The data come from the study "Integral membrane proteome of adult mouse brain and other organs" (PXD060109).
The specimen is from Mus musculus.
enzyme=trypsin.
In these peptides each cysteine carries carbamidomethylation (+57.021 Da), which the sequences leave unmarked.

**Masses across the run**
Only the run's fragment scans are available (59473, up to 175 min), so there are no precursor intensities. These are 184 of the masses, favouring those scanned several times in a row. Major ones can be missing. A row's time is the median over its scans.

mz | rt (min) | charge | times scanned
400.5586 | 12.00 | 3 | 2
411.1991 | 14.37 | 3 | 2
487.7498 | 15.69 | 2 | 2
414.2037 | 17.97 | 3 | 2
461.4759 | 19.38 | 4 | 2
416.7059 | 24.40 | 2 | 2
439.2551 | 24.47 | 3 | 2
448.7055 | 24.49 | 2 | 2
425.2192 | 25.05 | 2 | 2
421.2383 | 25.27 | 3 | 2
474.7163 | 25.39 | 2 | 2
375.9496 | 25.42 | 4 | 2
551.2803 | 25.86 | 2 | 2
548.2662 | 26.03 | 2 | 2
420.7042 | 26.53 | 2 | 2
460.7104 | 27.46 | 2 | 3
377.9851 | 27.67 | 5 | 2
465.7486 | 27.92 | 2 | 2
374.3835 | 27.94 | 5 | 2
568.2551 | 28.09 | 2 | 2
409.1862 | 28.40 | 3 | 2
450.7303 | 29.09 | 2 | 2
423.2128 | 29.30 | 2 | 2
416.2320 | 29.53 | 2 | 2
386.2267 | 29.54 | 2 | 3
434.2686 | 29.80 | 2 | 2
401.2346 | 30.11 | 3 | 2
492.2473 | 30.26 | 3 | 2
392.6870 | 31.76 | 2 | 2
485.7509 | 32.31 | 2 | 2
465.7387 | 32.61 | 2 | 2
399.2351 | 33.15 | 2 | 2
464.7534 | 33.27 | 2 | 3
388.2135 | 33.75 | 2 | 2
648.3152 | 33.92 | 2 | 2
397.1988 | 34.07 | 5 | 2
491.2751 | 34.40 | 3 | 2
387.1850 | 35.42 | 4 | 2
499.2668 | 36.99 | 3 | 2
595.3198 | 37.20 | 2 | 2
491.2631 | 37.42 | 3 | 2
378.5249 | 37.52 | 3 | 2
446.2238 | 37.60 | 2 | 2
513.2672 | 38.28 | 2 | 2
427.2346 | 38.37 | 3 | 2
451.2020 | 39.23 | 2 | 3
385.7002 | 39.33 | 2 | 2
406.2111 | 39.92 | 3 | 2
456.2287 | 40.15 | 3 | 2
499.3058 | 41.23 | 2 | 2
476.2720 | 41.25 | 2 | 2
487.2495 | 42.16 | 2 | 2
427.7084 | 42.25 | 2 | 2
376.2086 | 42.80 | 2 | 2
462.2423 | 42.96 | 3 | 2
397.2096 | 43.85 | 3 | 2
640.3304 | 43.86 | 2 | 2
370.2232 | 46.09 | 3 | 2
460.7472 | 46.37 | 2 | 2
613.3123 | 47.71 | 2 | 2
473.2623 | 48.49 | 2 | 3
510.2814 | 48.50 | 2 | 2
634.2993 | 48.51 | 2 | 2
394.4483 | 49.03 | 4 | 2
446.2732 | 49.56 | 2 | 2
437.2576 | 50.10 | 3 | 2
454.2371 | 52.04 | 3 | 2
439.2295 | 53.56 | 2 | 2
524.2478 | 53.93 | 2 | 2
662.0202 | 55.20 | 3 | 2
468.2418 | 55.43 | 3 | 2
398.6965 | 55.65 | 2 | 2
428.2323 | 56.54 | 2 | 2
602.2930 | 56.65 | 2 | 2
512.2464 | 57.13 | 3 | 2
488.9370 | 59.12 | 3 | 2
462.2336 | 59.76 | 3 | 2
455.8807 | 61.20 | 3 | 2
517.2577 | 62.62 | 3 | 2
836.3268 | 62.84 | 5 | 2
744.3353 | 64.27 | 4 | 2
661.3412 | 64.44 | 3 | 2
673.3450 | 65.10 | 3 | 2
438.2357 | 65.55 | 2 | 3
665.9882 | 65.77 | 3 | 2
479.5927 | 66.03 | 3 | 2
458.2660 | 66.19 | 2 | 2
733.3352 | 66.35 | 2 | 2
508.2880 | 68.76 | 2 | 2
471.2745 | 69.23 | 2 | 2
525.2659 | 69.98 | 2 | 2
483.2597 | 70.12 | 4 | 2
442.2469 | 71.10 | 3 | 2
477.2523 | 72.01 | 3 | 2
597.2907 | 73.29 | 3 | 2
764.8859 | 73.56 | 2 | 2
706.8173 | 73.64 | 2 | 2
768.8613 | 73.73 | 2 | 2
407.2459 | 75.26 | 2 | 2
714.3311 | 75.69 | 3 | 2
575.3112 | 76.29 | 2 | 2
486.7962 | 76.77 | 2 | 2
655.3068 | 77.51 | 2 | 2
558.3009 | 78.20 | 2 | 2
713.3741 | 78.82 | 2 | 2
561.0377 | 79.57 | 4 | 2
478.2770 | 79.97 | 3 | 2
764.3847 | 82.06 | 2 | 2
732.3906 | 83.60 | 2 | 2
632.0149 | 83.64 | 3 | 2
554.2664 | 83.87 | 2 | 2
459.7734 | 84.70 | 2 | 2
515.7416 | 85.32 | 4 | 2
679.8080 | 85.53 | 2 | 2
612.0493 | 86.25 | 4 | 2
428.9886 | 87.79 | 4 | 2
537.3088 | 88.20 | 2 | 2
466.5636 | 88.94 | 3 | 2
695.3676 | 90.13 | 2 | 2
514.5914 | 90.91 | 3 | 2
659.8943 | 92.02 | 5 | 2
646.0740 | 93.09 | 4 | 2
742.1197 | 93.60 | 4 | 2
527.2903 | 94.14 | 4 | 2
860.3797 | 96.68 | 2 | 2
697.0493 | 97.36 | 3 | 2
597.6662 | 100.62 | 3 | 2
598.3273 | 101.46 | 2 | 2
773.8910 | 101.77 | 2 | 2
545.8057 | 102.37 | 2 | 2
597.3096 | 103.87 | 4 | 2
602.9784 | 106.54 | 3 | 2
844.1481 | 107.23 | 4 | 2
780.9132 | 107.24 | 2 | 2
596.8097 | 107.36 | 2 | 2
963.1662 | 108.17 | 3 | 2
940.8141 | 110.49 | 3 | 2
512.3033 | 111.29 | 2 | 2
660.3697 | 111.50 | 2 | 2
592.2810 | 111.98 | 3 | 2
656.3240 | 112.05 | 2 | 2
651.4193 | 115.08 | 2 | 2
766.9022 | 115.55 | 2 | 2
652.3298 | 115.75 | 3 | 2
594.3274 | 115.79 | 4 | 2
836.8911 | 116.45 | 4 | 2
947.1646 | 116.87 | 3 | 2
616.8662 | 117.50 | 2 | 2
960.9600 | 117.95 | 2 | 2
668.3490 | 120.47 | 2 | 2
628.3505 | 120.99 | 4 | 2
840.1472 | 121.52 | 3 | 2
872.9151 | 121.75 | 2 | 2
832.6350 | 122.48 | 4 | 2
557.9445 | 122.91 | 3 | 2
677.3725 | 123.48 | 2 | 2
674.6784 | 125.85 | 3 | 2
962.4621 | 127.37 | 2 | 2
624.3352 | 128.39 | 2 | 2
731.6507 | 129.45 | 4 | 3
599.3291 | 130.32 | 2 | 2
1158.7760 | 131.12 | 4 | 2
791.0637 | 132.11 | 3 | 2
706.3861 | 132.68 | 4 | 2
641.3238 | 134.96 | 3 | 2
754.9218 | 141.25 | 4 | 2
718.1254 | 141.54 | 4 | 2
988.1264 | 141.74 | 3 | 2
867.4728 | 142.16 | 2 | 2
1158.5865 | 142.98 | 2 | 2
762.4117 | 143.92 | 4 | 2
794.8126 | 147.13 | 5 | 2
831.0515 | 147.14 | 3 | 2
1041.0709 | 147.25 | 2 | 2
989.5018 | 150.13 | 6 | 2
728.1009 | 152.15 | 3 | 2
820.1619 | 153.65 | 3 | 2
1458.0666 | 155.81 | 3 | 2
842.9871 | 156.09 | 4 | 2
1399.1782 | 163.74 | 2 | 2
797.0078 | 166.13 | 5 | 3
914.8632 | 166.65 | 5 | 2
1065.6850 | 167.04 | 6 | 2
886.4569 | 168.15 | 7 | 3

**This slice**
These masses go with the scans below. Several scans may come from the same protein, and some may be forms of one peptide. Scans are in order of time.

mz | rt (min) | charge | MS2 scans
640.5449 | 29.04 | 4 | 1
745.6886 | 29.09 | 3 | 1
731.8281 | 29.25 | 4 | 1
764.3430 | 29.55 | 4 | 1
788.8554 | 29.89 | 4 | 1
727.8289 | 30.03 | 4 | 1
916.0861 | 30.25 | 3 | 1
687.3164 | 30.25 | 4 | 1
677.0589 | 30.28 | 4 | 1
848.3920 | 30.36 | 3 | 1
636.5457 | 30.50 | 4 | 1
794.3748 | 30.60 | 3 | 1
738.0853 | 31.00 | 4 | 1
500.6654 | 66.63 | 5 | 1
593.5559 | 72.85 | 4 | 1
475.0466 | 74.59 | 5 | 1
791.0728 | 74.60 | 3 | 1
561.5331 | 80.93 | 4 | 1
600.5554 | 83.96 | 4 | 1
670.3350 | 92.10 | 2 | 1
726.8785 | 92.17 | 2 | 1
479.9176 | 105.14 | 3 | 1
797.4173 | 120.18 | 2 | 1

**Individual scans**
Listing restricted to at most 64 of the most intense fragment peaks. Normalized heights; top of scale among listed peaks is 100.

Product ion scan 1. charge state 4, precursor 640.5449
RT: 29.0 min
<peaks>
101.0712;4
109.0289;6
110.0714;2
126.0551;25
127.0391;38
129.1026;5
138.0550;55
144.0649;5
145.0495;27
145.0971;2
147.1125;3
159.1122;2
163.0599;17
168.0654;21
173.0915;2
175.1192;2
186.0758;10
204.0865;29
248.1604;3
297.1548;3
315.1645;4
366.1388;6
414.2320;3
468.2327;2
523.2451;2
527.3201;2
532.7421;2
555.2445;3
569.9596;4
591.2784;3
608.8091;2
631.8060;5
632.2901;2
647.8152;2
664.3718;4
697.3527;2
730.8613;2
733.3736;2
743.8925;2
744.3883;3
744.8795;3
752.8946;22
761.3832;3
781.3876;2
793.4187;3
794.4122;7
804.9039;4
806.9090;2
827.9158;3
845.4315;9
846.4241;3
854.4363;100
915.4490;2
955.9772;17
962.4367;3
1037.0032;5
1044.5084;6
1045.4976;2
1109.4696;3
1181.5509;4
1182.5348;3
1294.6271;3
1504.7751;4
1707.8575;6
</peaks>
Proposed peptide: VSQVLHEGGHN(+1054.37)VTK
Certainty: very likely
Explained peaks:
  101.0712 Imm-Q
  110.0714 Imm-H
  129.1026 y1-H2O+
  138.0550 HexNAc fragment oxonium
  144.0649 HexNAc fragment oxonium
  147.1125 y1+
  159.1122 a2+
  168.0654 HexNAc-2H2O oxonium
  186.0758 HexNAc-H2O oxonium
  204.0865 HexNAc oxonium
  248.1604 y2+
  297.1548 b3-H2O+
  315.1645 b3+
  366.1388 HexHexNAc oxonium
  414.2320 b4+
  527.3201 b5+
  569.9596 Y1+++
  664.3718 b6+
  752.8946 Y0++
  793.4187 b7+
  854.4363 Y1++
  955.9772 Y2++
  1037.0032 Y3++
  1044.5084 b10+
  1504.7751 Y0+
  1707.8575 Y1+

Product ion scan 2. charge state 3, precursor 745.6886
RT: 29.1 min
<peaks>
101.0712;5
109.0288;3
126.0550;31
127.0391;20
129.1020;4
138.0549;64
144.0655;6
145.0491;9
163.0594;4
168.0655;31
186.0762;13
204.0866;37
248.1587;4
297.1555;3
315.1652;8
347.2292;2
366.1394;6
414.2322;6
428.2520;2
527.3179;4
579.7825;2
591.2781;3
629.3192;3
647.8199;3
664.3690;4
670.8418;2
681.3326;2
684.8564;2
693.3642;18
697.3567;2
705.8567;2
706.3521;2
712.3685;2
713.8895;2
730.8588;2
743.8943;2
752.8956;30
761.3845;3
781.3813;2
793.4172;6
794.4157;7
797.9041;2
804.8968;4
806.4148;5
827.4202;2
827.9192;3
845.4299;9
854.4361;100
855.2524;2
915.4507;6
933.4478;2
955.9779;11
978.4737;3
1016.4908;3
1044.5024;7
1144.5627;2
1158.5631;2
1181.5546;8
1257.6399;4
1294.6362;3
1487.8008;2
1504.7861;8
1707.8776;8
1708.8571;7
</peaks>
Proposed peptide: VSQVLHEGGHN(+730.26)VTK
Certainty: very likely
Explained peaks:
  101.0712 Imm-Q
  129.1020 y1-H2O+
  138.0549 HexNAc fragment oxonium
  144.0655 HexNAc fragment oxonium
  168.0655 HexNAc-2H2O oxonium
  186.0762 HexNAc-H2O oxonium
  204.0866 HexNAc oxonium
  248.1587 y2+
  297.1555 b3-H2O+
  315.1652 b3+
  347.2292 y3+
  366.1394 HexHexNAc oxonium
  414.2322 b4+
  428.2520 internal SQVL
  527.3179 b5+
  579.7825 b11++
  629.3192 b12++
  664.3690 b6+
  670.8418 b13-H2O++
  712.3685 y7+
  752.8956 Y0++
  793.4172 b7+
  854.4361 Y1++
  955.9779 Y2++
  978.4737 y9+
  1044.5024 b10+
  1158.5631 b11+
  1257.6399 b12+
  1504.7861 Y0+
  1707.8776 Y1+

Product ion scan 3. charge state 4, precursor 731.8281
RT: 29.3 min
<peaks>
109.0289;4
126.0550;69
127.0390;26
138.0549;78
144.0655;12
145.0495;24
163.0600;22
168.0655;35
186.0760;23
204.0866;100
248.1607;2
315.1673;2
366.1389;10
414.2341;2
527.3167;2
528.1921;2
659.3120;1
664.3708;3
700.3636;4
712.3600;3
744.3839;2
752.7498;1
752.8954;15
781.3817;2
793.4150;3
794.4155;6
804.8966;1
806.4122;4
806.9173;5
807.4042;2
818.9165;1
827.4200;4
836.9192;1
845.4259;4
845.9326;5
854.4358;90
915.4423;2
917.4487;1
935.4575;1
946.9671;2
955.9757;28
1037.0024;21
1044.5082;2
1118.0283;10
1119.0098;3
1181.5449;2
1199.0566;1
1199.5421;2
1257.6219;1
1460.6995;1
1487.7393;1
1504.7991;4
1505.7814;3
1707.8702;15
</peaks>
Proposed peptide: VSQVLHEGGHN(+1419.50)VTK
Certainty: very likely
Explained peaks:
  138.0549 HexNAc fragment oxonium
  144.0655 HexNAc fragment oxonium
  168.0655 HexNAc-2H2O oxonium
  186.0760 HexNAc-H2O oxonium
  204.0866 HexNAc oxonium
  248.1607 y2+
  315.1673 b3+
  366.1389 HexHexNAc oxonium
  414.2341 b4+
  527.3167 b5+
  528.1921 Hex2HexNAc oxonium
  664.3708 b6+
  712.3600 y7+
  752.8954 Y0++
  793.4150 b7+
  854.4358 Y1++
  955.9757 Y2++
  1037.0024 Y3++
  1044.5082 b10+
  1118.0283 Y4++
  1199.0566 Y5++
  1257.6219 b12+
  1504.7991 Y0+
  1707.8702 Y1+

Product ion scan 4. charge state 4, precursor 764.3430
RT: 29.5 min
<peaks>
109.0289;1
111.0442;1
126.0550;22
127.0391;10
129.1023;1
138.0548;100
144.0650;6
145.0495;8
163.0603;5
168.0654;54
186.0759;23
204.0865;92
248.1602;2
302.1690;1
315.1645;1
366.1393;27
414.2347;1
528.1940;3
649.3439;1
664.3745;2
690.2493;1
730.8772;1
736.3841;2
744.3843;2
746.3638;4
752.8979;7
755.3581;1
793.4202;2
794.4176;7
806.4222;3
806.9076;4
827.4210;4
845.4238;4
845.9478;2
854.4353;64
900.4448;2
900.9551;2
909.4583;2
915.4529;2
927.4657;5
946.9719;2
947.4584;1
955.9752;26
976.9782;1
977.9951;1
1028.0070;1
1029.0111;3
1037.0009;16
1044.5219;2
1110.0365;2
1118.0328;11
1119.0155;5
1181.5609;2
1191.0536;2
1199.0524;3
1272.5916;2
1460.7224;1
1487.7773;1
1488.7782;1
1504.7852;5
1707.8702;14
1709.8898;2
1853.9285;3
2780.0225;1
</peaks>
Proposed peptide: VSQVLHEGGHNVTK carrying about 1550 Da of N-glycan of unsettled composition
Certainty: very likely
Explained peaks:
  129.1023 y1-H2O+
  138.0548 HexNAc fragment oxonium
  144.0650 HexNAc fragment oxonium
  168.0654 HexNAc-2H2O oxonium
  186.0759 HexNAc-H2O oxonium
  204.0865 HexNAc oxonium
  248.1602 y2+
  315.1645 b3+
  366.1393 HexHexNAc oxonium
  414.2347 b4+
  528.1940 Hex2HexNAc oxonium
  664.3745 b6+
  752.8979 Y0++
  793.4202 b7+
  854.4353 Y1++
  927.4657 Y1+Fuc++
  955.9752 Y2++
  1029.0111 Y2+Fuc++
  1037.0009 Y3++
  1044.5219 b10+
  1118.0328 Y4++
  1199.0524 Y5++
  1504.7852 Y0+
  1707.8702 Y1+
  1853.9285 Y1+Fuc+

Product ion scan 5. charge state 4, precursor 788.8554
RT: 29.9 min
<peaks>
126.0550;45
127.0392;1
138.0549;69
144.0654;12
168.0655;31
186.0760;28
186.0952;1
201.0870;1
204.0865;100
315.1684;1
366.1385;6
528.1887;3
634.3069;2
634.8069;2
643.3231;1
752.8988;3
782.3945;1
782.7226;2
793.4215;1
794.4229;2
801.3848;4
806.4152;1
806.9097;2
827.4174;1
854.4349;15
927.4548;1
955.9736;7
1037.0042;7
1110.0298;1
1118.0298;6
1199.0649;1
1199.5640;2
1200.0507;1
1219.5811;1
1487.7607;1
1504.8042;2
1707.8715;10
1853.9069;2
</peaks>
Proposed peptide: unassigned

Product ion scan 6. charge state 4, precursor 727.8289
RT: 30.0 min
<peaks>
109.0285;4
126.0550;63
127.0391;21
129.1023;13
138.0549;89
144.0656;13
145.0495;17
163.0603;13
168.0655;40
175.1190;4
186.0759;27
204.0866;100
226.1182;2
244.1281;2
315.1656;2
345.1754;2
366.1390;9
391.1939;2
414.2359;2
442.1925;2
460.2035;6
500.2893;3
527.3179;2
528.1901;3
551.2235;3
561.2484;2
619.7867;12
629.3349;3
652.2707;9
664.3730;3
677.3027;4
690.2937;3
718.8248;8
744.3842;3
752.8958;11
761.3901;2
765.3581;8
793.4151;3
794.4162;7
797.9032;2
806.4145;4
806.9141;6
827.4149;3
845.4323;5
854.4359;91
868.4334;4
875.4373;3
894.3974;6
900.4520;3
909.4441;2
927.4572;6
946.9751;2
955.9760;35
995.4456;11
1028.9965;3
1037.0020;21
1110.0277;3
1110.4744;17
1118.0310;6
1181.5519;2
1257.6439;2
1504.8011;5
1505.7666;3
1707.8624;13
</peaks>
Proposed peptide: VSQVLHEGGHN(+1403.51)VTK
Certainty: very likely
Explained peaks:
  129.1023 y1-H2O+
  138.0549 HexNAc fragment oxonium
  144.0656 HexNAc fragment oxonium
  168.0655 HexNAc-2H2O oxonium
  186.0759 HexNAc-H2O oxonium
  204.0866 HexNAc oxonium
  315.1656 b3+
  366.1390 HexHexNAc oxonium
  414.2359 b4+
  527.3179 b5+
  528.1901 Hex2HexNAc oxonium
  664.3730 b6+
  752.8958 Y0++
  793.4151 b7+
  854.4359 Y1++
  927.4572 Y1+Fuc++
  955.9760 Y2++
  1028.9965 Y2+Fuc++
  1037.0020 Y3++
  1118.0310 Y4++
  1257.6439 b12+
  1504.8011 Y0+
  1707.8624 Y1+

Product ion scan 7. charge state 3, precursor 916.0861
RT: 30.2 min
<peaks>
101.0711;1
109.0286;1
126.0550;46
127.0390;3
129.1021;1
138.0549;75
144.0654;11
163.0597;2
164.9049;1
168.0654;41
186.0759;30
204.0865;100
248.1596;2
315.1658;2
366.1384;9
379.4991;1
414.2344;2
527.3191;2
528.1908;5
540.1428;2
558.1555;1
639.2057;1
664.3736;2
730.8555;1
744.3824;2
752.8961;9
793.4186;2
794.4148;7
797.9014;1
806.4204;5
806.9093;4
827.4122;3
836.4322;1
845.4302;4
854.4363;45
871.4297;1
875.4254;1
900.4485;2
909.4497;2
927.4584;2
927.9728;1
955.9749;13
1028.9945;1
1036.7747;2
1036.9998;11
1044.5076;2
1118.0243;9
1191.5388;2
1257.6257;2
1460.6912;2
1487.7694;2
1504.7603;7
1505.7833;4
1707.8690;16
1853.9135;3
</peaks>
Proposed peptide: VSQVLHEGGHN(+1241.45)VTK
Certainty: very likely
Explained peaks:
  101.0711 Imm-Q
  129.1021 y1-H2O+
  138.0549 HexNAc fragment oxonium
  144.0654 HexNAc fragment oxonium
  168.0654 HexNAc-2H2O oxonium
  186.0759 HexNAc-H2O oxonium
  204.0865 HexNAc oxonium
  248.1596 y2+
  315.1658 b3+
  366.1384 HexHexNAc oxonium
  414.2344 b4+
  527.3191 b5+
  528.1908 Hex2HexNAc oxonium
  664.3736 b6+
  752.8961 Y0++
  793.4186 b7+
  854.4363 Y1++
  927.4584 Y1+Fuc++
  955.9749 Y2++
  1028.9945 Y2+Fuc++
  1036.9998 Y3++
  1044.5076 b10+
  1118.0243 Y4++
  1257.6257 b12+
  1504.7603 Y0+
  1707.8690 Y1+
  1853.9135 Y1+Fuc+

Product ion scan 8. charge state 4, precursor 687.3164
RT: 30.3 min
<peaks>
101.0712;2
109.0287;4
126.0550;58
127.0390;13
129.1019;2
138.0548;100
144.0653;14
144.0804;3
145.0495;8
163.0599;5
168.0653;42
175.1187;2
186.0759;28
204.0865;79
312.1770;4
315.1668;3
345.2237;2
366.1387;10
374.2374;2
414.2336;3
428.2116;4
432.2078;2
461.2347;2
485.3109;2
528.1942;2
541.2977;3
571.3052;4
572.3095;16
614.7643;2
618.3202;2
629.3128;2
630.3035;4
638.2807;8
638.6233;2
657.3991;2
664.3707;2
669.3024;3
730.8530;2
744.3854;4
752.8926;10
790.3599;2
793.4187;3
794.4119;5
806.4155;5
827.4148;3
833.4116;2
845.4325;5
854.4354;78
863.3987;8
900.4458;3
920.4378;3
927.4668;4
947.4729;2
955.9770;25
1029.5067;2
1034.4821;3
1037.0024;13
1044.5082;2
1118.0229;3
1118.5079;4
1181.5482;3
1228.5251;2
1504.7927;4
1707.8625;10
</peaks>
Proposed peptide: VSQVLHEGGHN(+1241.45)VTK
Certainty: very likely
Explained peaks:
  101.0712 Imm-Q
  129.1019 y1-H2O+
  138.0548 HexNAc fragment oxonium
  144.0653 HexNAc fragment oxonium
  168.0653 HexNAc-2H2O oxonium
  186.0759 HexNAc-H2O oxonium
  204.0865 HexNAc oxonium
  315.1668 b3+
  366.1387 HexHexNAc oxonium
  414.2336 b4+
  528.1942 Hex2HexNAc oxonium
  629.3128 b12++
  664.3707 b6+
  752.8926 Y0++
  793.4187 b7+
  833.4116 b8-NH3+
  854.4354 Y1++
  927.4668 Y1+Fuc++
  955.9770 Y2++
  1037.0024 Y3++
  1044.5082 b10+
  1118.0229 Y4++
  1504.7927 Y0+
  1707.8625 Y1+

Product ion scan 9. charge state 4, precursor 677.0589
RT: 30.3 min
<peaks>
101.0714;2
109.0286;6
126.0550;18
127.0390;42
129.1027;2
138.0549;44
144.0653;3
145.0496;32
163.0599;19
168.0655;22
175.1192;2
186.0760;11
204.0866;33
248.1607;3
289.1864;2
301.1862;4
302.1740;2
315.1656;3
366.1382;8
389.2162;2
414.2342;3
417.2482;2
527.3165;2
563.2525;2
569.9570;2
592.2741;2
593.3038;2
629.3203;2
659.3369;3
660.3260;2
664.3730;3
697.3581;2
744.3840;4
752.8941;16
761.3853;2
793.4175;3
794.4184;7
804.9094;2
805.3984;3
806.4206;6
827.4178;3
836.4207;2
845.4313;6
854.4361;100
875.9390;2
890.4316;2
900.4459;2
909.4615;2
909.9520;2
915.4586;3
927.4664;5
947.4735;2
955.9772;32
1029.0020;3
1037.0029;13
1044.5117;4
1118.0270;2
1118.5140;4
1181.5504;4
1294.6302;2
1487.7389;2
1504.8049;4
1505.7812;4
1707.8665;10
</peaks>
Proposed peptide: VSQVLHEGGHN(+1200.43)VTK
Certainty: very likely
Explained peaks:
  101.0714 Imm-Q
  129.1027 y1-H2O+
  138.0549 HexNAc fragment oxonium
  144.0653 HexNAc fragment oxonium
  168.0655 HexNAc-2H2O oxonium
  186.0760 HexNAc-H2O oxonium
  204.0866 HexNAc oxonium
  248.1607 y2+
  315.1656 b3+
  366.1382 HexHexNAc oxonium
  414.2342 b4+
  527.3165 b5+
  569.9570 Y1+++
  629.3203 b12++
  664.3730 b6+
  752.8941 Y0++
  793.4175 b7+
  854.4361 Y1++
  890.4316 b9-NH3+
  927.4664 Y1+Fuc++
  955.9772 Y2++
  1029.0020 Y2+Fuc++
  1037.0029 Y3++
  1044.5117 b10+
  1118.0270 Y4++
  1707.8665 Y1+

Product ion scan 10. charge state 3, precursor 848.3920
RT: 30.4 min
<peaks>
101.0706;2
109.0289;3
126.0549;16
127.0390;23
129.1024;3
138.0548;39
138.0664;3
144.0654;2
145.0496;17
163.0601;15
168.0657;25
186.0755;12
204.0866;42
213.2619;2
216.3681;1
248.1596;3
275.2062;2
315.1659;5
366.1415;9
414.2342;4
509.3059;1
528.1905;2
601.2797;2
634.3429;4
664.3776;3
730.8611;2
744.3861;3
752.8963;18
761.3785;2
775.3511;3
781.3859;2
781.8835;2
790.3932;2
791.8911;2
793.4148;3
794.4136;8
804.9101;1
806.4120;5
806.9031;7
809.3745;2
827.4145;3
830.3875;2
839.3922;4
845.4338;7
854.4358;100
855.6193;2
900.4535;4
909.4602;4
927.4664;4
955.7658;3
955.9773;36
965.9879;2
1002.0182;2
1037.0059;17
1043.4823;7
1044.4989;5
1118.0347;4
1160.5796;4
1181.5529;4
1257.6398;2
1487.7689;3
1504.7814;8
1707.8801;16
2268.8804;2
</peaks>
Proposed peptide: VSQVLHEGGHN(+1038.38)VTK
Certainty: very likely
Explained peaks:
  101.0706 Imm-Q
  129.1024 y1-H2O+
  138.0548 HexNAc fragment oxonium
  144.0654 HexNAc fragment oxonium
  168.0657 HexNAc-2H2O oxonium
  186.0755 HexNAc-H2O oxonium
  204.0866 HexNAc oxonium
  248.1596 y2+
  315.1659 b3+
  366.1415 HexHexNAc oxonium
  414.2342 b4+
  509.3059 b5-H2O+
  528.1905 Hex2HexNAc oxonium
  664.3776 b6+
  752.8963 Y0++
  793.4148 b7+
  854.4358 Y1++
  927.4664 Y1+Fuc++
  955.9773 Y2++
  1037.0059 Y3++
  1118.0347 Y4++
  1257.6398 b12+
  1504.7814 Y0+
  1707.8801 Y1+

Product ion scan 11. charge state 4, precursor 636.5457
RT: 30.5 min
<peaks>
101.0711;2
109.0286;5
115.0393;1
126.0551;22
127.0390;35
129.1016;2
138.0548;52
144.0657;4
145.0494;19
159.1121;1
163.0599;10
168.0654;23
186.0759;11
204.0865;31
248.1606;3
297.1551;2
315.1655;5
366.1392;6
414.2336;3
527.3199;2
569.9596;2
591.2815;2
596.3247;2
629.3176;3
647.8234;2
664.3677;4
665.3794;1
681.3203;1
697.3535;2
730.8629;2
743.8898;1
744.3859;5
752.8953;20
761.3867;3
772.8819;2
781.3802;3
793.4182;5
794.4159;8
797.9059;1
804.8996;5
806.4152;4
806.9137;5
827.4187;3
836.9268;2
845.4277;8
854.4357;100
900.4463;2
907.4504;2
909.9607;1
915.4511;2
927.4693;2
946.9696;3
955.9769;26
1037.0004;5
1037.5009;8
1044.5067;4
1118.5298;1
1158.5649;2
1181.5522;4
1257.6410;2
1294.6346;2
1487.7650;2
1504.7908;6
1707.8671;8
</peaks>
Proposed peptide: VSQVLHEGGHN(+1038.38)VTK
Certainty: very likely
Explained peaks:
  101.0711 Imm-Q
  129.1016 y1-H2O+
  138.0548 HexNAc fragment oxonium
  144.0657 HexNAc fragment oxonium
  159.1121 a2+
  168.0654 HexNAc-2H2O oxonium
  186.0759 HexNAc-H2O oxonium
  204.0865 HexNAc oxonium
  248.1606 y2+
  297.1551 b3-H2O+
  315.1655 b3+
  366.1392 HexHexNAc oxonium
  414.2336 b4+
  527.3199 b5+
  569.9596 Y1+++
  629.3176 b12++
  664.3677 b6+
  752.8953 Y0++
  793.4182 b7+
  854.4357 Y1++
  907.4504 b9+
  927.4693 Y1+Fuc++
  955.9769 Y2++
  1037.0004 Y3++
  1037.5009 Y3++ isotope
  1044.5067 b10+
  1158.5649 b11+
  1257.6410 b12+
  1504.7908 Y0+
  1707.8671 Y1+

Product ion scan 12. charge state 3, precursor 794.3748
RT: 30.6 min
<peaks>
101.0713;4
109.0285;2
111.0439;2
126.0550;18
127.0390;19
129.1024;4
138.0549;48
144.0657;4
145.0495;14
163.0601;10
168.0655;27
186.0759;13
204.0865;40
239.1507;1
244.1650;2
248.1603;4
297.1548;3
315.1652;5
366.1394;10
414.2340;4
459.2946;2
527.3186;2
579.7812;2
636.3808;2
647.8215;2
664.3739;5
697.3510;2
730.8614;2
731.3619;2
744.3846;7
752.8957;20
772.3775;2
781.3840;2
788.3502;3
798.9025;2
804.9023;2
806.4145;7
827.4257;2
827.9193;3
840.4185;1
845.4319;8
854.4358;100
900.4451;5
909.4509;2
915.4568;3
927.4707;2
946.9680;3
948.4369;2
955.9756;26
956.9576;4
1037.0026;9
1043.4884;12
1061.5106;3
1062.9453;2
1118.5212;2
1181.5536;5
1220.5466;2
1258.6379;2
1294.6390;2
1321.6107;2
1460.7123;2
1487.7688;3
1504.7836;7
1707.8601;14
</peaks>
Proposed peptide: VSQVLHEGGHN(+876.32)VTK
Certainty: very likely
Explained peaks:
  101.0713 Imm-Q
  129.1024 y1-H2O+
  138.0549 HexNAc fragment oxonium
  144.0657 HexNAc fragment oxonium
  168.0655 HexNAc-2H2O oxonium
  186.0759 HexNAc-H2O oxonium
  204.0865 HexNAc oxonium
  248.1603 y2+
  297.1548 b3-H2O+
  315.1652 b3+
  366.1394 HexHexNAc oxonium
  414.2340 b4+
  527.3186 b5+
  579.7812 b11++
  636.3808 a6+
  664.3739 b6+
  752.8957 Y0++
  854.4358 Y1++
  927.4707 Y1+Fuc++
  955.9756 Y2++
  1037.0026 Y3++
  1504.7836 Y0+
  1707.8601 Y1+

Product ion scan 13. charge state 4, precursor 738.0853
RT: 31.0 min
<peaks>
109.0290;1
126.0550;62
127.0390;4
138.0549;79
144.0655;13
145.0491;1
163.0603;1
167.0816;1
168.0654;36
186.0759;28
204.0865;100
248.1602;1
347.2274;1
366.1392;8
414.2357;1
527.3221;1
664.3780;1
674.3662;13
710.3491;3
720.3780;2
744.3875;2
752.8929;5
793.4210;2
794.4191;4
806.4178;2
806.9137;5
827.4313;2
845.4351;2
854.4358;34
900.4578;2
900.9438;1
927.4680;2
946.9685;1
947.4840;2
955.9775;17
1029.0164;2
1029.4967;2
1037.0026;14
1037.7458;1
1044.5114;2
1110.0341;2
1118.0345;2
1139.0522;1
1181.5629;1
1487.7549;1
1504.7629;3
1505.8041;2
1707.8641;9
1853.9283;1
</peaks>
Proposed peptide: VSQVLHEGGHN(+1444.53)VTK
Certainty: very likely
Explained peaks:
  138.0549 HexNAc fragment oxonium
  144.0655 HexNAc fragment oxonium
  168.0654 HexNAc-2H2O oxonium
  186.0759 HexNAc-H2O oxonium
  204.0865 HexNAc oxonium
  248.1602 y2+
  347.2274 y3+
  366.1392 HexHexNAc oxonium
  414.2357 b4+
  527.3221 b5+
  664.3780 b6+
  752.8929 Y0++
  793.4210 b7+
  854.4358 Y1++
  927.4680 Y1+Fuc++
  955.9775 Y2++
  1029.0164 Y2+Fuc++
  1037.0026 Y3++
  1044.5114 b10+
  1118.0345 Y4++
  1707.8641 Y1+
  1853.9283 Y1+Fuc+

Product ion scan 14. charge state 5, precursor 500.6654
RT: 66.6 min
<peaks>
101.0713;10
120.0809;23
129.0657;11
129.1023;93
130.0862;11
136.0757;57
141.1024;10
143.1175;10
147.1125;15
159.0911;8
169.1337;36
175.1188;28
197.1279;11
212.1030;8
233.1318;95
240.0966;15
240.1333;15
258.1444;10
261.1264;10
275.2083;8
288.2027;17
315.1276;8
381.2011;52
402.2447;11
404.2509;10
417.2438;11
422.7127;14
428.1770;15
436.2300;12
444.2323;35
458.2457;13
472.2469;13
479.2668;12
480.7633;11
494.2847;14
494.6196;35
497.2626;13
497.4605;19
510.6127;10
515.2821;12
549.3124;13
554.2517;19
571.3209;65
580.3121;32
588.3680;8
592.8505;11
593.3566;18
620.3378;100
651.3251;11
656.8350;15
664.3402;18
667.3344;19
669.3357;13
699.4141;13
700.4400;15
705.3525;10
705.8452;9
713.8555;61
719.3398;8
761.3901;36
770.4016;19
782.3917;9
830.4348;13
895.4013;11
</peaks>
Proposed peptide: KEKPSYQVINWRPPEDQEKK
Certainty: very likely
Explained peaks:
  101.0713 Imm-Q
  129.1023 y1-H2O+
  130.0862 y1-NH3+
  136.0757 Imm-Y
  147.1125 y1+
  159.0911 Imm-W
  240.1333 b2-H2O+
  258.1444 b2+
  275.2083 y2+
  404.2509 y3+
  422.7127 b7-NH3++
  472.2469 b8-NH3++
  480.7633 b8++
  497.2626 prec-NH3^5
  497.4605 prec-NH3^5 isotope
  510.6127 b12+++
  515.2821 y4-NH3+
  656.8350 y10++
  705.3525 y17+++
  713.8555 y11++
  761.3901 y12-H2O++
  770.4016 y12++

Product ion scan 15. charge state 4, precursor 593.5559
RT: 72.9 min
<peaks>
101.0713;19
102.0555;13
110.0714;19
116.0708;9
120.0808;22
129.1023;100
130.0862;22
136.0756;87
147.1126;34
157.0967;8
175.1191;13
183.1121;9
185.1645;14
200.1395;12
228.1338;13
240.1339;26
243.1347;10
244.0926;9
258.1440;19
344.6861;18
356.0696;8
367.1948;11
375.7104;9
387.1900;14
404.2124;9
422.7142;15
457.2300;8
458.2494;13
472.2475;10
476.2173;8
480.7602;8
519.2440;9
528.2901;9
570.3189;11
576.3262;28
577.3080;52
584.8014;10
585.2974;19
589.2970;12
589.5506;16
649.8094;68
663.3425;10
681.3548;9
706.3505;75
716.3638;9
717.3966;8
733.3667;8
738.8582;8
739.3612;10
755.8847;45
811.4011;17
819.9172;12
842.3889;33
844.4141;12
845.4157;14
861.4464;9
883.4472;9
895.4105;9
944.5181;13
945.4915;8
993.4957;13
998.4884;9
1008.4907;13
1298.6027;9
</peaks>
Relative to scan 14, this peptide measures about 128.10 Da lighter. The peaks in common include that scan's b2+, b8++ and y1+. Shifted by that mass, divided by the ion's charge: that scan's y11++ to 649.8094 (y10++ here), y12++ to 706.3505 (y11++ here).
Proposed peptide: KEKPSYQVINWRPPEDQEK
Certainty: near certain
Explained peaks:
  101.0713 Imm-Q
  102.0555 Imm-E
  129.1023 y1-H2O+
  130.0862 y1-NH3+
  136.0756 Imm-Y
  147.1126 y1+
  200.1395 internal QV-CO
  228.1338 internal QV
  240.1339 b2-H2O+
  244.0926 internal DQ
  258.1440 b2+
  367.1948 b6++
  387.1900 y3-NH3+
  404.2124 y3+
  422.7142 b7-NH3++
  457.2300 internal NWR
  472.2475 b8-NH3++
  480.7602 b8++
  519.2440 y4+
  570.3189 b5+
  589.2970 prec-NH3++++
  589.5506 prec-NH3++++ isotope
  649.8094 y10++
  706.3505 y11++
  716.3638 b6-NH3+
  755.8847 y12++
  811.4011 y13-NH3++
  819.9172 y13++
  842.3889 y7+
  844.4141 b7-NH3+
  861.4464 b7+
  993.4957 y16++
  998.4884 y8+
  1298.6027 y10+

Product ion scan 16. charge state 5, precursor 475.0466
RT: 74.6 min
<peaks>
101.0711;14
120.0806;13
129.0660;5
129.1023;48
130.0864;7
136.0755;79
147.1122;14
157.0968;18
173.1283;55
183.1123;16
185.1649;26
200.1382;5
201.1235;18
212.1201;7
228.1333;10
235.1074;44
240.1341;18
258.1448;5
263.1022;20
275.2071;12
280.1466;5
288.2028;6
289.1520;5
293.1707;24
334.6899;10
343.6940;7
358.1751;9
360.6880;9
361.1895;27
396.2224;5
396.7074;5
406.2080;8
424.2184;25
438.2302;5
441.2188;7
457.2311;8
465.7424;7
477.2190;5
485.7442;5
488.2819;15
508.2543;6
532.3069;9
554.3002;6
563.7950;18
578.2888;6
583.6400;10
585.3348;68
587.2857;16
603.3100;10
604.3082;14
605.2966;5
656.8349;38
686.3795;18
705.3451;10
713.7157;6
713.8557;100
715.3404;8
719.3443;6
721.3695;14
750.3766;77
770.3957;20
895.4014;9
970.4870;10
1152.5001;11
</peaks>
Compared with scan 14, the neutral mass is about 128.09 Da lighter. Shared peaks include scan 14's y1+, y2+, y10++, y11++ and y12++.
Proposed peptide: EKPSYQVINWRPPEDQEKK
Certainty: near certain
Explained peaks:
  101.0711 Imm-Q
  129.1023 y1-H2O+
  130.0864 y1-NH3+
  136.0755 Imm-Y
  147.1122 y1+
  240.1341 b2-H2O+
  258.1448 b2+
  275.2071 y2+
  358.1751 b6-H2O++
  424.2184 b4-H2O+
  438.2302 y10+++
  457.2311 internal NWR
  485.7442 y8++
  532.3069 y4+
  563.7950 y9++
  587.2857 b5-H2O+
  605.2966 b5+
  656.8349 y10++
  705.3451 y11-NH3++
  713.8557 y11++
  715.3404 b6-H2O+
  770.3957 y12++
  970.4870 y8+

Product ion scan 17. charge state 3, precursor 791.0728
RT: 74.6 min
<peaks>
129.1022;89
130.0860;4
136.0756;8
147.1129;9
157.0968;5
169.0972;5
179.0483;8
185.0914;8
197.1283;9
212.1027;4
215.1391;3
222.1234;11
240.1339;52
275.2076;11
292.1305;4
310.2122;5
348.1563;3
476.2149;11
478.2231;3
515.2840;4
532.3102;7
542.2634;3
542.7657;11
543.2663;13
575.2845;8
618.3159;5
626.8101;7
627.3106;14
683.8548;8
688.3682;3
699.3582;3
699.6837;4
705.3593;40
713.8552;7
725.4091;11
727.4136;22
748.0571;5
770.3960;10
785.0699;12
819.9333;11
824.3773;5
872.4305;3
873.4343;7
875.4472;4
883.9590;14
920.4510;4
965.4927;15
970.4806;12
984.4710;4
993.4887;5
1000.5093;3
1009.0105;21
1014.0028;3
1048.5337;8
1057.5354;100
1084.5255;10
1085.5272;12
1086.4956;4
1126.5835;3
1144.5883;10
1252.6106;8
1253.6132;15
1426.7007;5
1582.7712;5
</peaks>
Same neutral mass as scan 16, in a different charge state and at about the same time. Recurring here: scan 16's y1+, y2+, y4+, y8+, y11++ and y12++.
Proposed peptide: EKPSYQVINWRPPEDQEKK
Certainty: near certain
Explained peaks:
  129.1022 y1-H2O+
  130.0860 y1-NH3+
  136.0756 Imm-Y
  147.1129 y1+
  157.0968 internal PS-CO
  169.0972 b3-H2O++
  185.0914 internal PS
  240.1339 b2-H2O+
  275.2076 y2+
  292.1305 internal YQ
  348.1563 internal PSY
  476.2149 internal PSYQ
  515.2840 y4-NH3+
  532.3102 y4+
  575.2845 internal PSYQV
  688.3682 internal PSYQVI
  705.3593 y17+++
  713.8552 y11++
  748.0571 y18+++
  770.3960 y12++
  785.0699 prec-H2O+++
  819.9333 y13++
  873.4343 y7+
  875.4472 y14-NH3++
  883.9590 y14++
  920.4510 b15++
  965.4927 y15++
  970.4806 y8+
  984.4710 b16++
  1000.5093 y16-NH3++
  1009.0105 y16++
  1048.5337 y17-H2O++
  1057.5354 y17++
  1126.5835 y9+
  1426.7007 y11+

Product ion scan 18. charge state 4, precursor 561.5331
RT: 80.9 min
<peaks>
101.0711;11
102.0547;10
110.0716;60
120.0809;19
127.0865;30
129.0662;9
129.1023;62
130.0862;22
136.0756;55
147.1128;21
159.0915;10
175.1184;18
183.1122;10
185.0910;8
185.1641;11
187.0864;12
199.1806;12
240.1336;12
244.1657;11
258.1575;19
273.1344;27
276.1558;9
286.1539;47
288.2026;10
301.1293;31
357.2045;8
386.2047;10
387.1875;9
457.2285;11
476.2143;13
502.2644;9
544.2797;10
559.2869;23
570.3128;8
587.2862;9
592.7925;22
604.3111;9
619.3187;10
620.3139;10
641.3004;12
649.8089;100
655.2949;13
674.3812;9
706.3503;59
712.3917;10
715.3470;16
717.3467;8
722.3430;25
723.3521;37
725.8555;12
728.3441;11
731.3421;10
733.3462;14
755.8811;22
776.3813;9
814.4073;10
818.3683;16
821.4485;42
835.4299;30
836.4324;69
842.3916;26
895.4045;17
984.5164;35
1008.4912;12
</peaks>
Against scan 15, this peptide measures about 128.09 Da lighter. Shared peaks include scan 15's y1+, y7+, y10++, y11++ and y12++. Moved by the same mass: scan 15's b7+ to 733.3462 (b6+ here).
Proposed peptide: EKPSYQVINWRPPEDQEK
Certainty: very likely
Explained peaks:
  101.0711 Imm-Q
  102.0547 a1+
  129.1023 y1-H2O+
  130.0862 y1-NH3+
  136.0756 Imm-Y
  147.1128 y1+
  159.0915 Imm-W
  240.1336 b2-H2O+
  276.1558 y2+
  386.2047 y3-H2O+
  387.1875 y3-NH3+
  457.2285 internal NWR
  476.2143 internal PSYQ
  570.3128 internal INWR
  587.2862 b5-H2O+
  592.7925 y9++
  641.3004 y10-NH3++
  649.8089 y10++
  706.3503 y11++
  715.3470 b6-H2O+
  733.3462 b6+
  755.8811 y12++
  814.4073 b7-H2O+
  842.3916 y7+

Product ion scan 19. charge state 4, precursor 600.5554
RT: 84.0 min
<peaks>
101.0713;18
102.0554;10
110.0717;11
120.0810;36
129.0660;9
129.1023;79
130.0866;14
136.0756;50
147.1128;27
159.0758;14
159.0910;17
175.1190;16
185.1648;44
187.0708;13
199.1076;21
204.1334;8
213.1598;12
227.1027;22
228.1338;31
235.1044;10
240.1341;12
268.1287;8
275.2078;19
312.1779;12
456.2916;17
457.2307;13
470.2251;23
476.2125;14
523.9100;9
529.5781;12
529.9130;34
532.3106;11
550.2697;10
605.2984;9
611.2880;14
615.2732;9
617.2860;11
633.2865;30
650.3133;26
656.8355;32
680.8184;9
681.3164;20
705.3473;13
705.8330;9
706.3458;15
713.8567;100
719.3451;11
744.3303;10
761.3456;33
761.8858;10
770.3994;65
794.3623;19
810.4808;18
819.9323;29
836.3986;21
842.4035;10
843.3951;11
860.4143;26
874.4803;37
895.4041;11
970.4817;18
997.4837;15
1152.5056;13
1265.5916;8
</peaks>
Compared with scan 16, the neutral mass is about 28.00 Da heavier. The peaks in common include that scan's y1+, y2+, y4+, y8+, y10++, y11++ and y12++. Shifted by that mass: scan 16's b5+ to 633.2865.
Proposed peptide: (+27.99)-EKPSYQVINWRPPEDQEKK
Certainty: likely
Other contenders: EKPS(+27.99)YQVINWRPPEDQEKK (long shot)
The peaks do not settle the modification site.
Explained peaks (best match):
  101.0713 Imm-Q
  102.0554 Imm-E
  129.1023 y1-H2O+
  130.0866 y1-NH3+
  136.0756 Imm-Y
  147.1128 y1+
  159.0910 Imm-W
  185.1648 internal VI-CO
  213.1598 internal VI
  227.1027 b4-NH3++
  228.1338 internal QV
  268.1287 b2-H2O+
  275.2078 y2+
  457.2307 internal NWR
  470.2251 b4+
  476.2125 internal PSYQ
  532.3106 y4+
  615.2732 b5-H2O+
  633.2865 b5+
  656.8355 y10++
  713.8567 y11++
  761.3456 b6+
  761.8858 y12-NH3++
  770.3994 y12++
  819.9323 y13++
  842.4035 b7-H2O+
  843.3951 b7-NH3+
  860.4143 b7+
  970.4817 y8+

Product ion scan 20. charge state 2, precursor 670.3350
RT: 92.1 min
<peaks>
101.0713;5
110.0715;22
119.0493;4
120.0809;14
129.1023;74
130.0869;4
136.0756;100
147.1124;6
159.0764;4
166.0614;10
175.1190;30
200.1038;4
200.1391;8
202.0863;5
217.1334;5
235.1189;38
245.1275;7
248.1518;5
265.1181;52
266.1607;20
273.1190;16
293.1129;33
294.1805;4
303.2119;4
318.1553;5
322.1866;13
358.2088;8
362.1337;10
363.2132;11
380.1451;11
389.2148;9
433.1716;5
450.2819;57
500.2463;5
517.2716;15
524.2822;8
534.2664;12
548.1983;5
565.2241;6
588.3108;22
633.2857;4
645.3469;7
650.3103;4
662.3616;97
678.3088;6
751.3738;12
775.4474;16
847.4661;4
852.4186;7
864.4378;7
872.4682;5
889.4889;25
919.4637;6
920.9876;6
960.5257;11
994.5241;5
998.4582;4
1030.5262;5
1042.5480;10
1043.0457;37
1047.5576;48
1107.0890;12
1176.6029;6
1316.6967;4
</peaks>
Proposed peptide: YESANIPDFRK
Certainty: near certain
Explained peaks:
  120.0809 Imm-F
  129.1023 y1-H2O+
  130.0869 y1-NH3+
  136.0756 Imm-Y
  147.1124 y1+
  159.0764 internal SA
  265.1181 a2+
  273.1190 internal SAN
  293.1129 b2+
  303.2119 y2+
  362.1337 b3-H2O+
  380.1451 b3+
  433.1716 b4-H2O+
  450.2819 y3+
  524.2822 y9++
  548.1983 b5-NH3+
  565.2241 b5+
  650.3103 a6+
  662.3616 y5+
  678.3088 b6+
  775.4474 y6+
  872.4682 y7-NH3+
  889.4889 y7+
  960.5257 y8+
  1030.5262 y9-NH3+
  1047.5576 y9+
  1176.6029 y10+

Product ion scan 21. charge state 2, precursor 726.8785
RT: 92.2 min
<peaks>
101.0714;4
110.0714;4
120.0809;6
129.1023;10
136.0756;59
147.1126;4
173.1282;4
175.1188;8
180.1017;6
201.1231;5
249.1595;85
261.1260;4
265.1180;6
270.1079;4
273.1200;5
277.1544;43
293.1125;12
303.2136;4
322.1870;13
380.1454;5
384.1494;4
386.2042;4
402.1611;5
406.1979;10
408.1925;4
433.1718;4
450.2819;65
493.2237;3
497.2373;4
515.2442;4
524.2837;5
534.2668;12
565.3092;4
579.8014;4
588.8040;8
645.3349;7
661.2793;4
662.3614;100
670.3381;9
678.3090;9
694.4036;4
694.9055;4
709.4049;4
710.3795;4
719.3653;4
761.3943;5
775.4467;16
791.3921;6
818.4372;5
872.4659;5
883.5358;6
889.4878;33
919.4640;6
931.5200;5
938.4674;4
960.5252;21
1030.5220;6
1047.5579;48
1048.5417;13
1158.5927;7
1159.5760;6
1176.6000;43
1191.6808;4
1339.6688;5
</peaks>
Against scan 20, the neutral mass is about 113.09 Da heavier. The peaks in common include that scan's y3+, y5+, y6+, y7+, y8+, y9+, y9++ and y10+. Shifted by that mass: scan 20's b2+ to 406.1979 (b3+ here), b3+ to 493.2237 (b4+ here), b5+ to 678.3090 (b6+ here), b6+ to 791.3921 (b7+ here).
Proposed peptide: LYESANIPDFRK
Certainty: near certain
Explained peaks:
  120.0809 Imm-F
  129.1023 y1-H2O+
  136.0756 Imm-Y
  147.1126 y1+
  249.1595 a2+
  265.1180 internal YE-CO
  273.1200 internal SAN
  277.1544 b2+
  293.1125 internal YE
  303.2136 y2+
  380.1454 internal YES
  386.2042 internal SANI
  402.1611 internal ESAN
  406.1979 b3+
  450.2819 y3+
  493.2237 b4+
  524.2837 y9++
  565.3092 y4+
  579.8014 y10-H2O++
  588.8040 y10++
  645.3349 y5-NH3+
  661.2793 b6-NH3+
  662.3614 y5+
  670.3381 y11++
  678.3090 b6+
  775.4467 y6+
  791.3921 b7+
  872.4659 y7-NH3+
  889.4878 y7+
  960.5252 y8+
  1030.5220 y9-NH3+
  1047.5579 y9+
  1158.5927 y10-H2O+
  1159.5760 y10-NH3+
  1176.6000 y10+
  1339.6688 y11+

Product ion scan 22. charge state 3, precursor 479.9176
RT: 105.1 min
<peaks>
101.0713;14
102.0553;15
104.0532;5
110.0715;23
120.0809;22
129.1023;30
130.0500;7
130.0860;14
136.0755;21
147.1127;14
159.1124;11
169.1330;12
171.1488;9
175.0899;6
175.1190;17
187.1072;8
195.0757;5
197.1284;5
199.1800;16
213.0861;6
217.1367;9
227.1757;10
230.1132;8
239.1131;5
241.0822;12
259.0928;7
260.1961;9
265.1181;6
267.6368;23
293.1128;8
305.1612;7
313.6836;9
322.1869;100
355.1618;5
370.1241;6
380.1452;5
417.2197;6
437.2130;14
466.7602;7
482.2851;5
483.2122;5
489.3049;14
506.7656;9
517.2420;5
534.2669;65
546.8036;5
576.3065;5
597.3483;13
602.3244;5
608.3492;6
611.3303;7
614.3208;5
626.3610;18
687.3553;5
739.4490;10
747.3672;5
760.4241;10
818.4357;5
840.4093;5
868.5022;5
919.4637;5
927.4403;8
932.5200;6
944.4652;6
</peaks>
Proposed peptide: LLYESANIPDFR
Certainty: near certain
Explained peaks:
  102.0553 Imm-E
  120.0809 Imm-F
  136.0755 Imm-Y
  175.1190 y1+
  199.1800 a2+
  213.0861 internal PD
  227.1757 b2+
  265.1181 internal YE-CO
  267.6368 y4++
  293.1128 internal YE
  305.1612 y2-NH3+
  322.1869 y2+
  380.1452 internal YES
  437.2130 y3+
  517.2420 y4-NH3+
  534.2669 y4+
  919.4637 y8+

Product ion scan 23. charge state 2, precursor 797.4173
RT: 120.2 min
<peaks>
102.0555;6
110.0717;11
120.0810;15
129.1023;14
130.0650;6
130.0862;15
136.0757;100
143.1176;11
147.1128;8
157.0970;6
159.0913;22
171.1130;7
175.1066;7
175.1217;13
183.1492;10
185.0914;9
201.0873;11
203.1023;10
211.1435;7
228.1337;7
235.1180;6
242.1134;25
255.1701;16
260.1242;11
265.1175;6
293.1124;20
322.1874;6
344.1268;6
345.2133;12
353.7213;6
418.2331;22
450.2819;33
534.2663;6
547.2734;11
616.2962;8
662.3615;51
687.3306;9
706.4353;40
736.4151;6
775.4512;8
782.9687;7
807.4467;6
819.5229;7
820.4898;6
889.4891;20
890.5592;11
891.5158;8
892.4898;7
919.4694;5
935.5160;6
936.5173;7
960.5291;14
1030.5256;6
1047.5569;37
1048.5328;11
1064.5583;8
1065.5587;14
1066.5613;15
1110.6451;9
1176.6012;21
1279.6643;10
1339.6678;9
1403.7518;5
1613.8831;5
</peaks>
Compared with scan 21, the neutral mass is about 141.08 Da heavier. Shared peaks include scan 21's y3+, y5+, y6+, y7+, y8+, y9+, y10+ and y11+. Moved by the same mass: scan 21's b2+ to 418.2331 (b3+ here), b3+ to 547.2734 (b4+ here).
Proposed peptide: (+27.99)-LLYESANIPDFRK
Certainty: very likely
Explained peaks:
  102.0555 Imm-E
  120.0810 Imm-F
  129.1023 y1-H2O+
  130.0862 y1-NH3+
  136.0757 Imm-Y
  147.1128 y1+
  183.1492 internal IP-CO
  211.1435 internal IP
  228.1337 internal NI
  255.1701 b2+
  265.1175 internal YE-CO
  293.1124 internal YE
  418.2331 b3+
  450.2819 y3+
  547.2734 b4+
  616.2962 b5-H2O+
  662.3615 y5+
  687.3306 b6-H2O+
  775.4512 y6+
  889.4891 y7+
  960.5291 y8+
  1030.5256 y9-NH3+
  1047.5569 y9+
  1176.6012 y10+
  1339.6678 y11+

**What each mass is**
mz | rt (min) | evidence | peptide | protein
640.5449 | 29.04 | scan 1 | VSQVLHEGGHN(+1054.37)VTK | Ugt3a2
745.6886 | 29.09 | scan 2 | VSQVLHEGGHN(+730.26)VTK | Ugt3a2
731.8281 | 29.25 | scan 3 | VSQVLHEGGHN(+1419.50)VTK | Ugt3a2
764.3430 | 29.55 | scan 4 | VSQVLHEGGHNVTK plus an N-glycan near 1550 Da; its composition is open | Ugt3a2
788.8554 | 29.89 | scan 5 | unknown | -
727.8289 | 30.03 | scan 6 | VSQVLHEGGHN(+1403.51)VTK | Ugt3a2
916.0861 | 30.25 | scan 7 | VSQVLHEGGHN(+1241.45)VTK | Ugt3a2
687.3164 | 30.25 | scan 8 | VSQVLHEGGHN(+1241.45)VTK | Ugt3a2
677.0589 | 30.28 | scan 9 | VSQVLHEGGHN(+1200.43)VTK | Ugt3a2
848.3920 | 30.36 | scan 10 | VSQVLHEGGHN(+1038.38)VTK | Ugt3a2
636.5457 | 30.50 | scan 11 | VSQVLHEGGHN(+1038.38)VTK | Ugt3a2
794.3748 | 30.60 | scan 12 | VSQVLHEGGHN(+876.32)VTK | Ugt3a2
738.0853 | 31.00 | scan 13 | VSQVLHEGGHN(+1444.53)VTK | Ugt3a2
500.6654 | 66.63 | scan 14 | KEKPSYQVINWRPPEDQEKK | Ugt3a2
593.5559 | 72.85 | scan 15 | KEKPSYQVINWRPPEDQEK | Ugt3a2
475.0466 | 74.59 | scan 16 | EKPSYQVINWRPPEDQEKK | Ugt3a2
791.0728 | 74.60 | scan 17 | EKPSYQVINWRPPEDQEKK | Ugt3a2
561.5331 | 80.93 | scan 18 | EKPSYQVINWRPPEDQEK | Ugt3a2
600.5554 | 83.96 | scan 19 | (+27.99)-EKPSYQVINWRPPEDQEKK (uncertain) | Ugt3a2, if the peptide is right
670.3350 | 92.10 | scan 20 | YESANIPDFRK | Ugt3a2
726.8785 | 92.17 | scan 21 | LYESANIPDFRK | Ugt3a2
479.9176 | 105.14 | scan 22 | LLYESANIPDFR | Ugt3a2
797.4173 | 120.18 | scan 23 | (+27.99)-LLYESANIPDFRK | Ugt3a2

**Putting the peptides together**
- Scans 1, 2, 3, 4, 6, 7, 8, 9, 10, 11, 12, 13, 14, 15, 16, 17, 18, 20, 21, 22 and 23: 9 peptides of UDP-glucuronosyltransferase 3A2 (Ugt3a2, Q8JZZ0). These scans cover residues 42-87 of its 523 residues. Scan 19 may belong here too.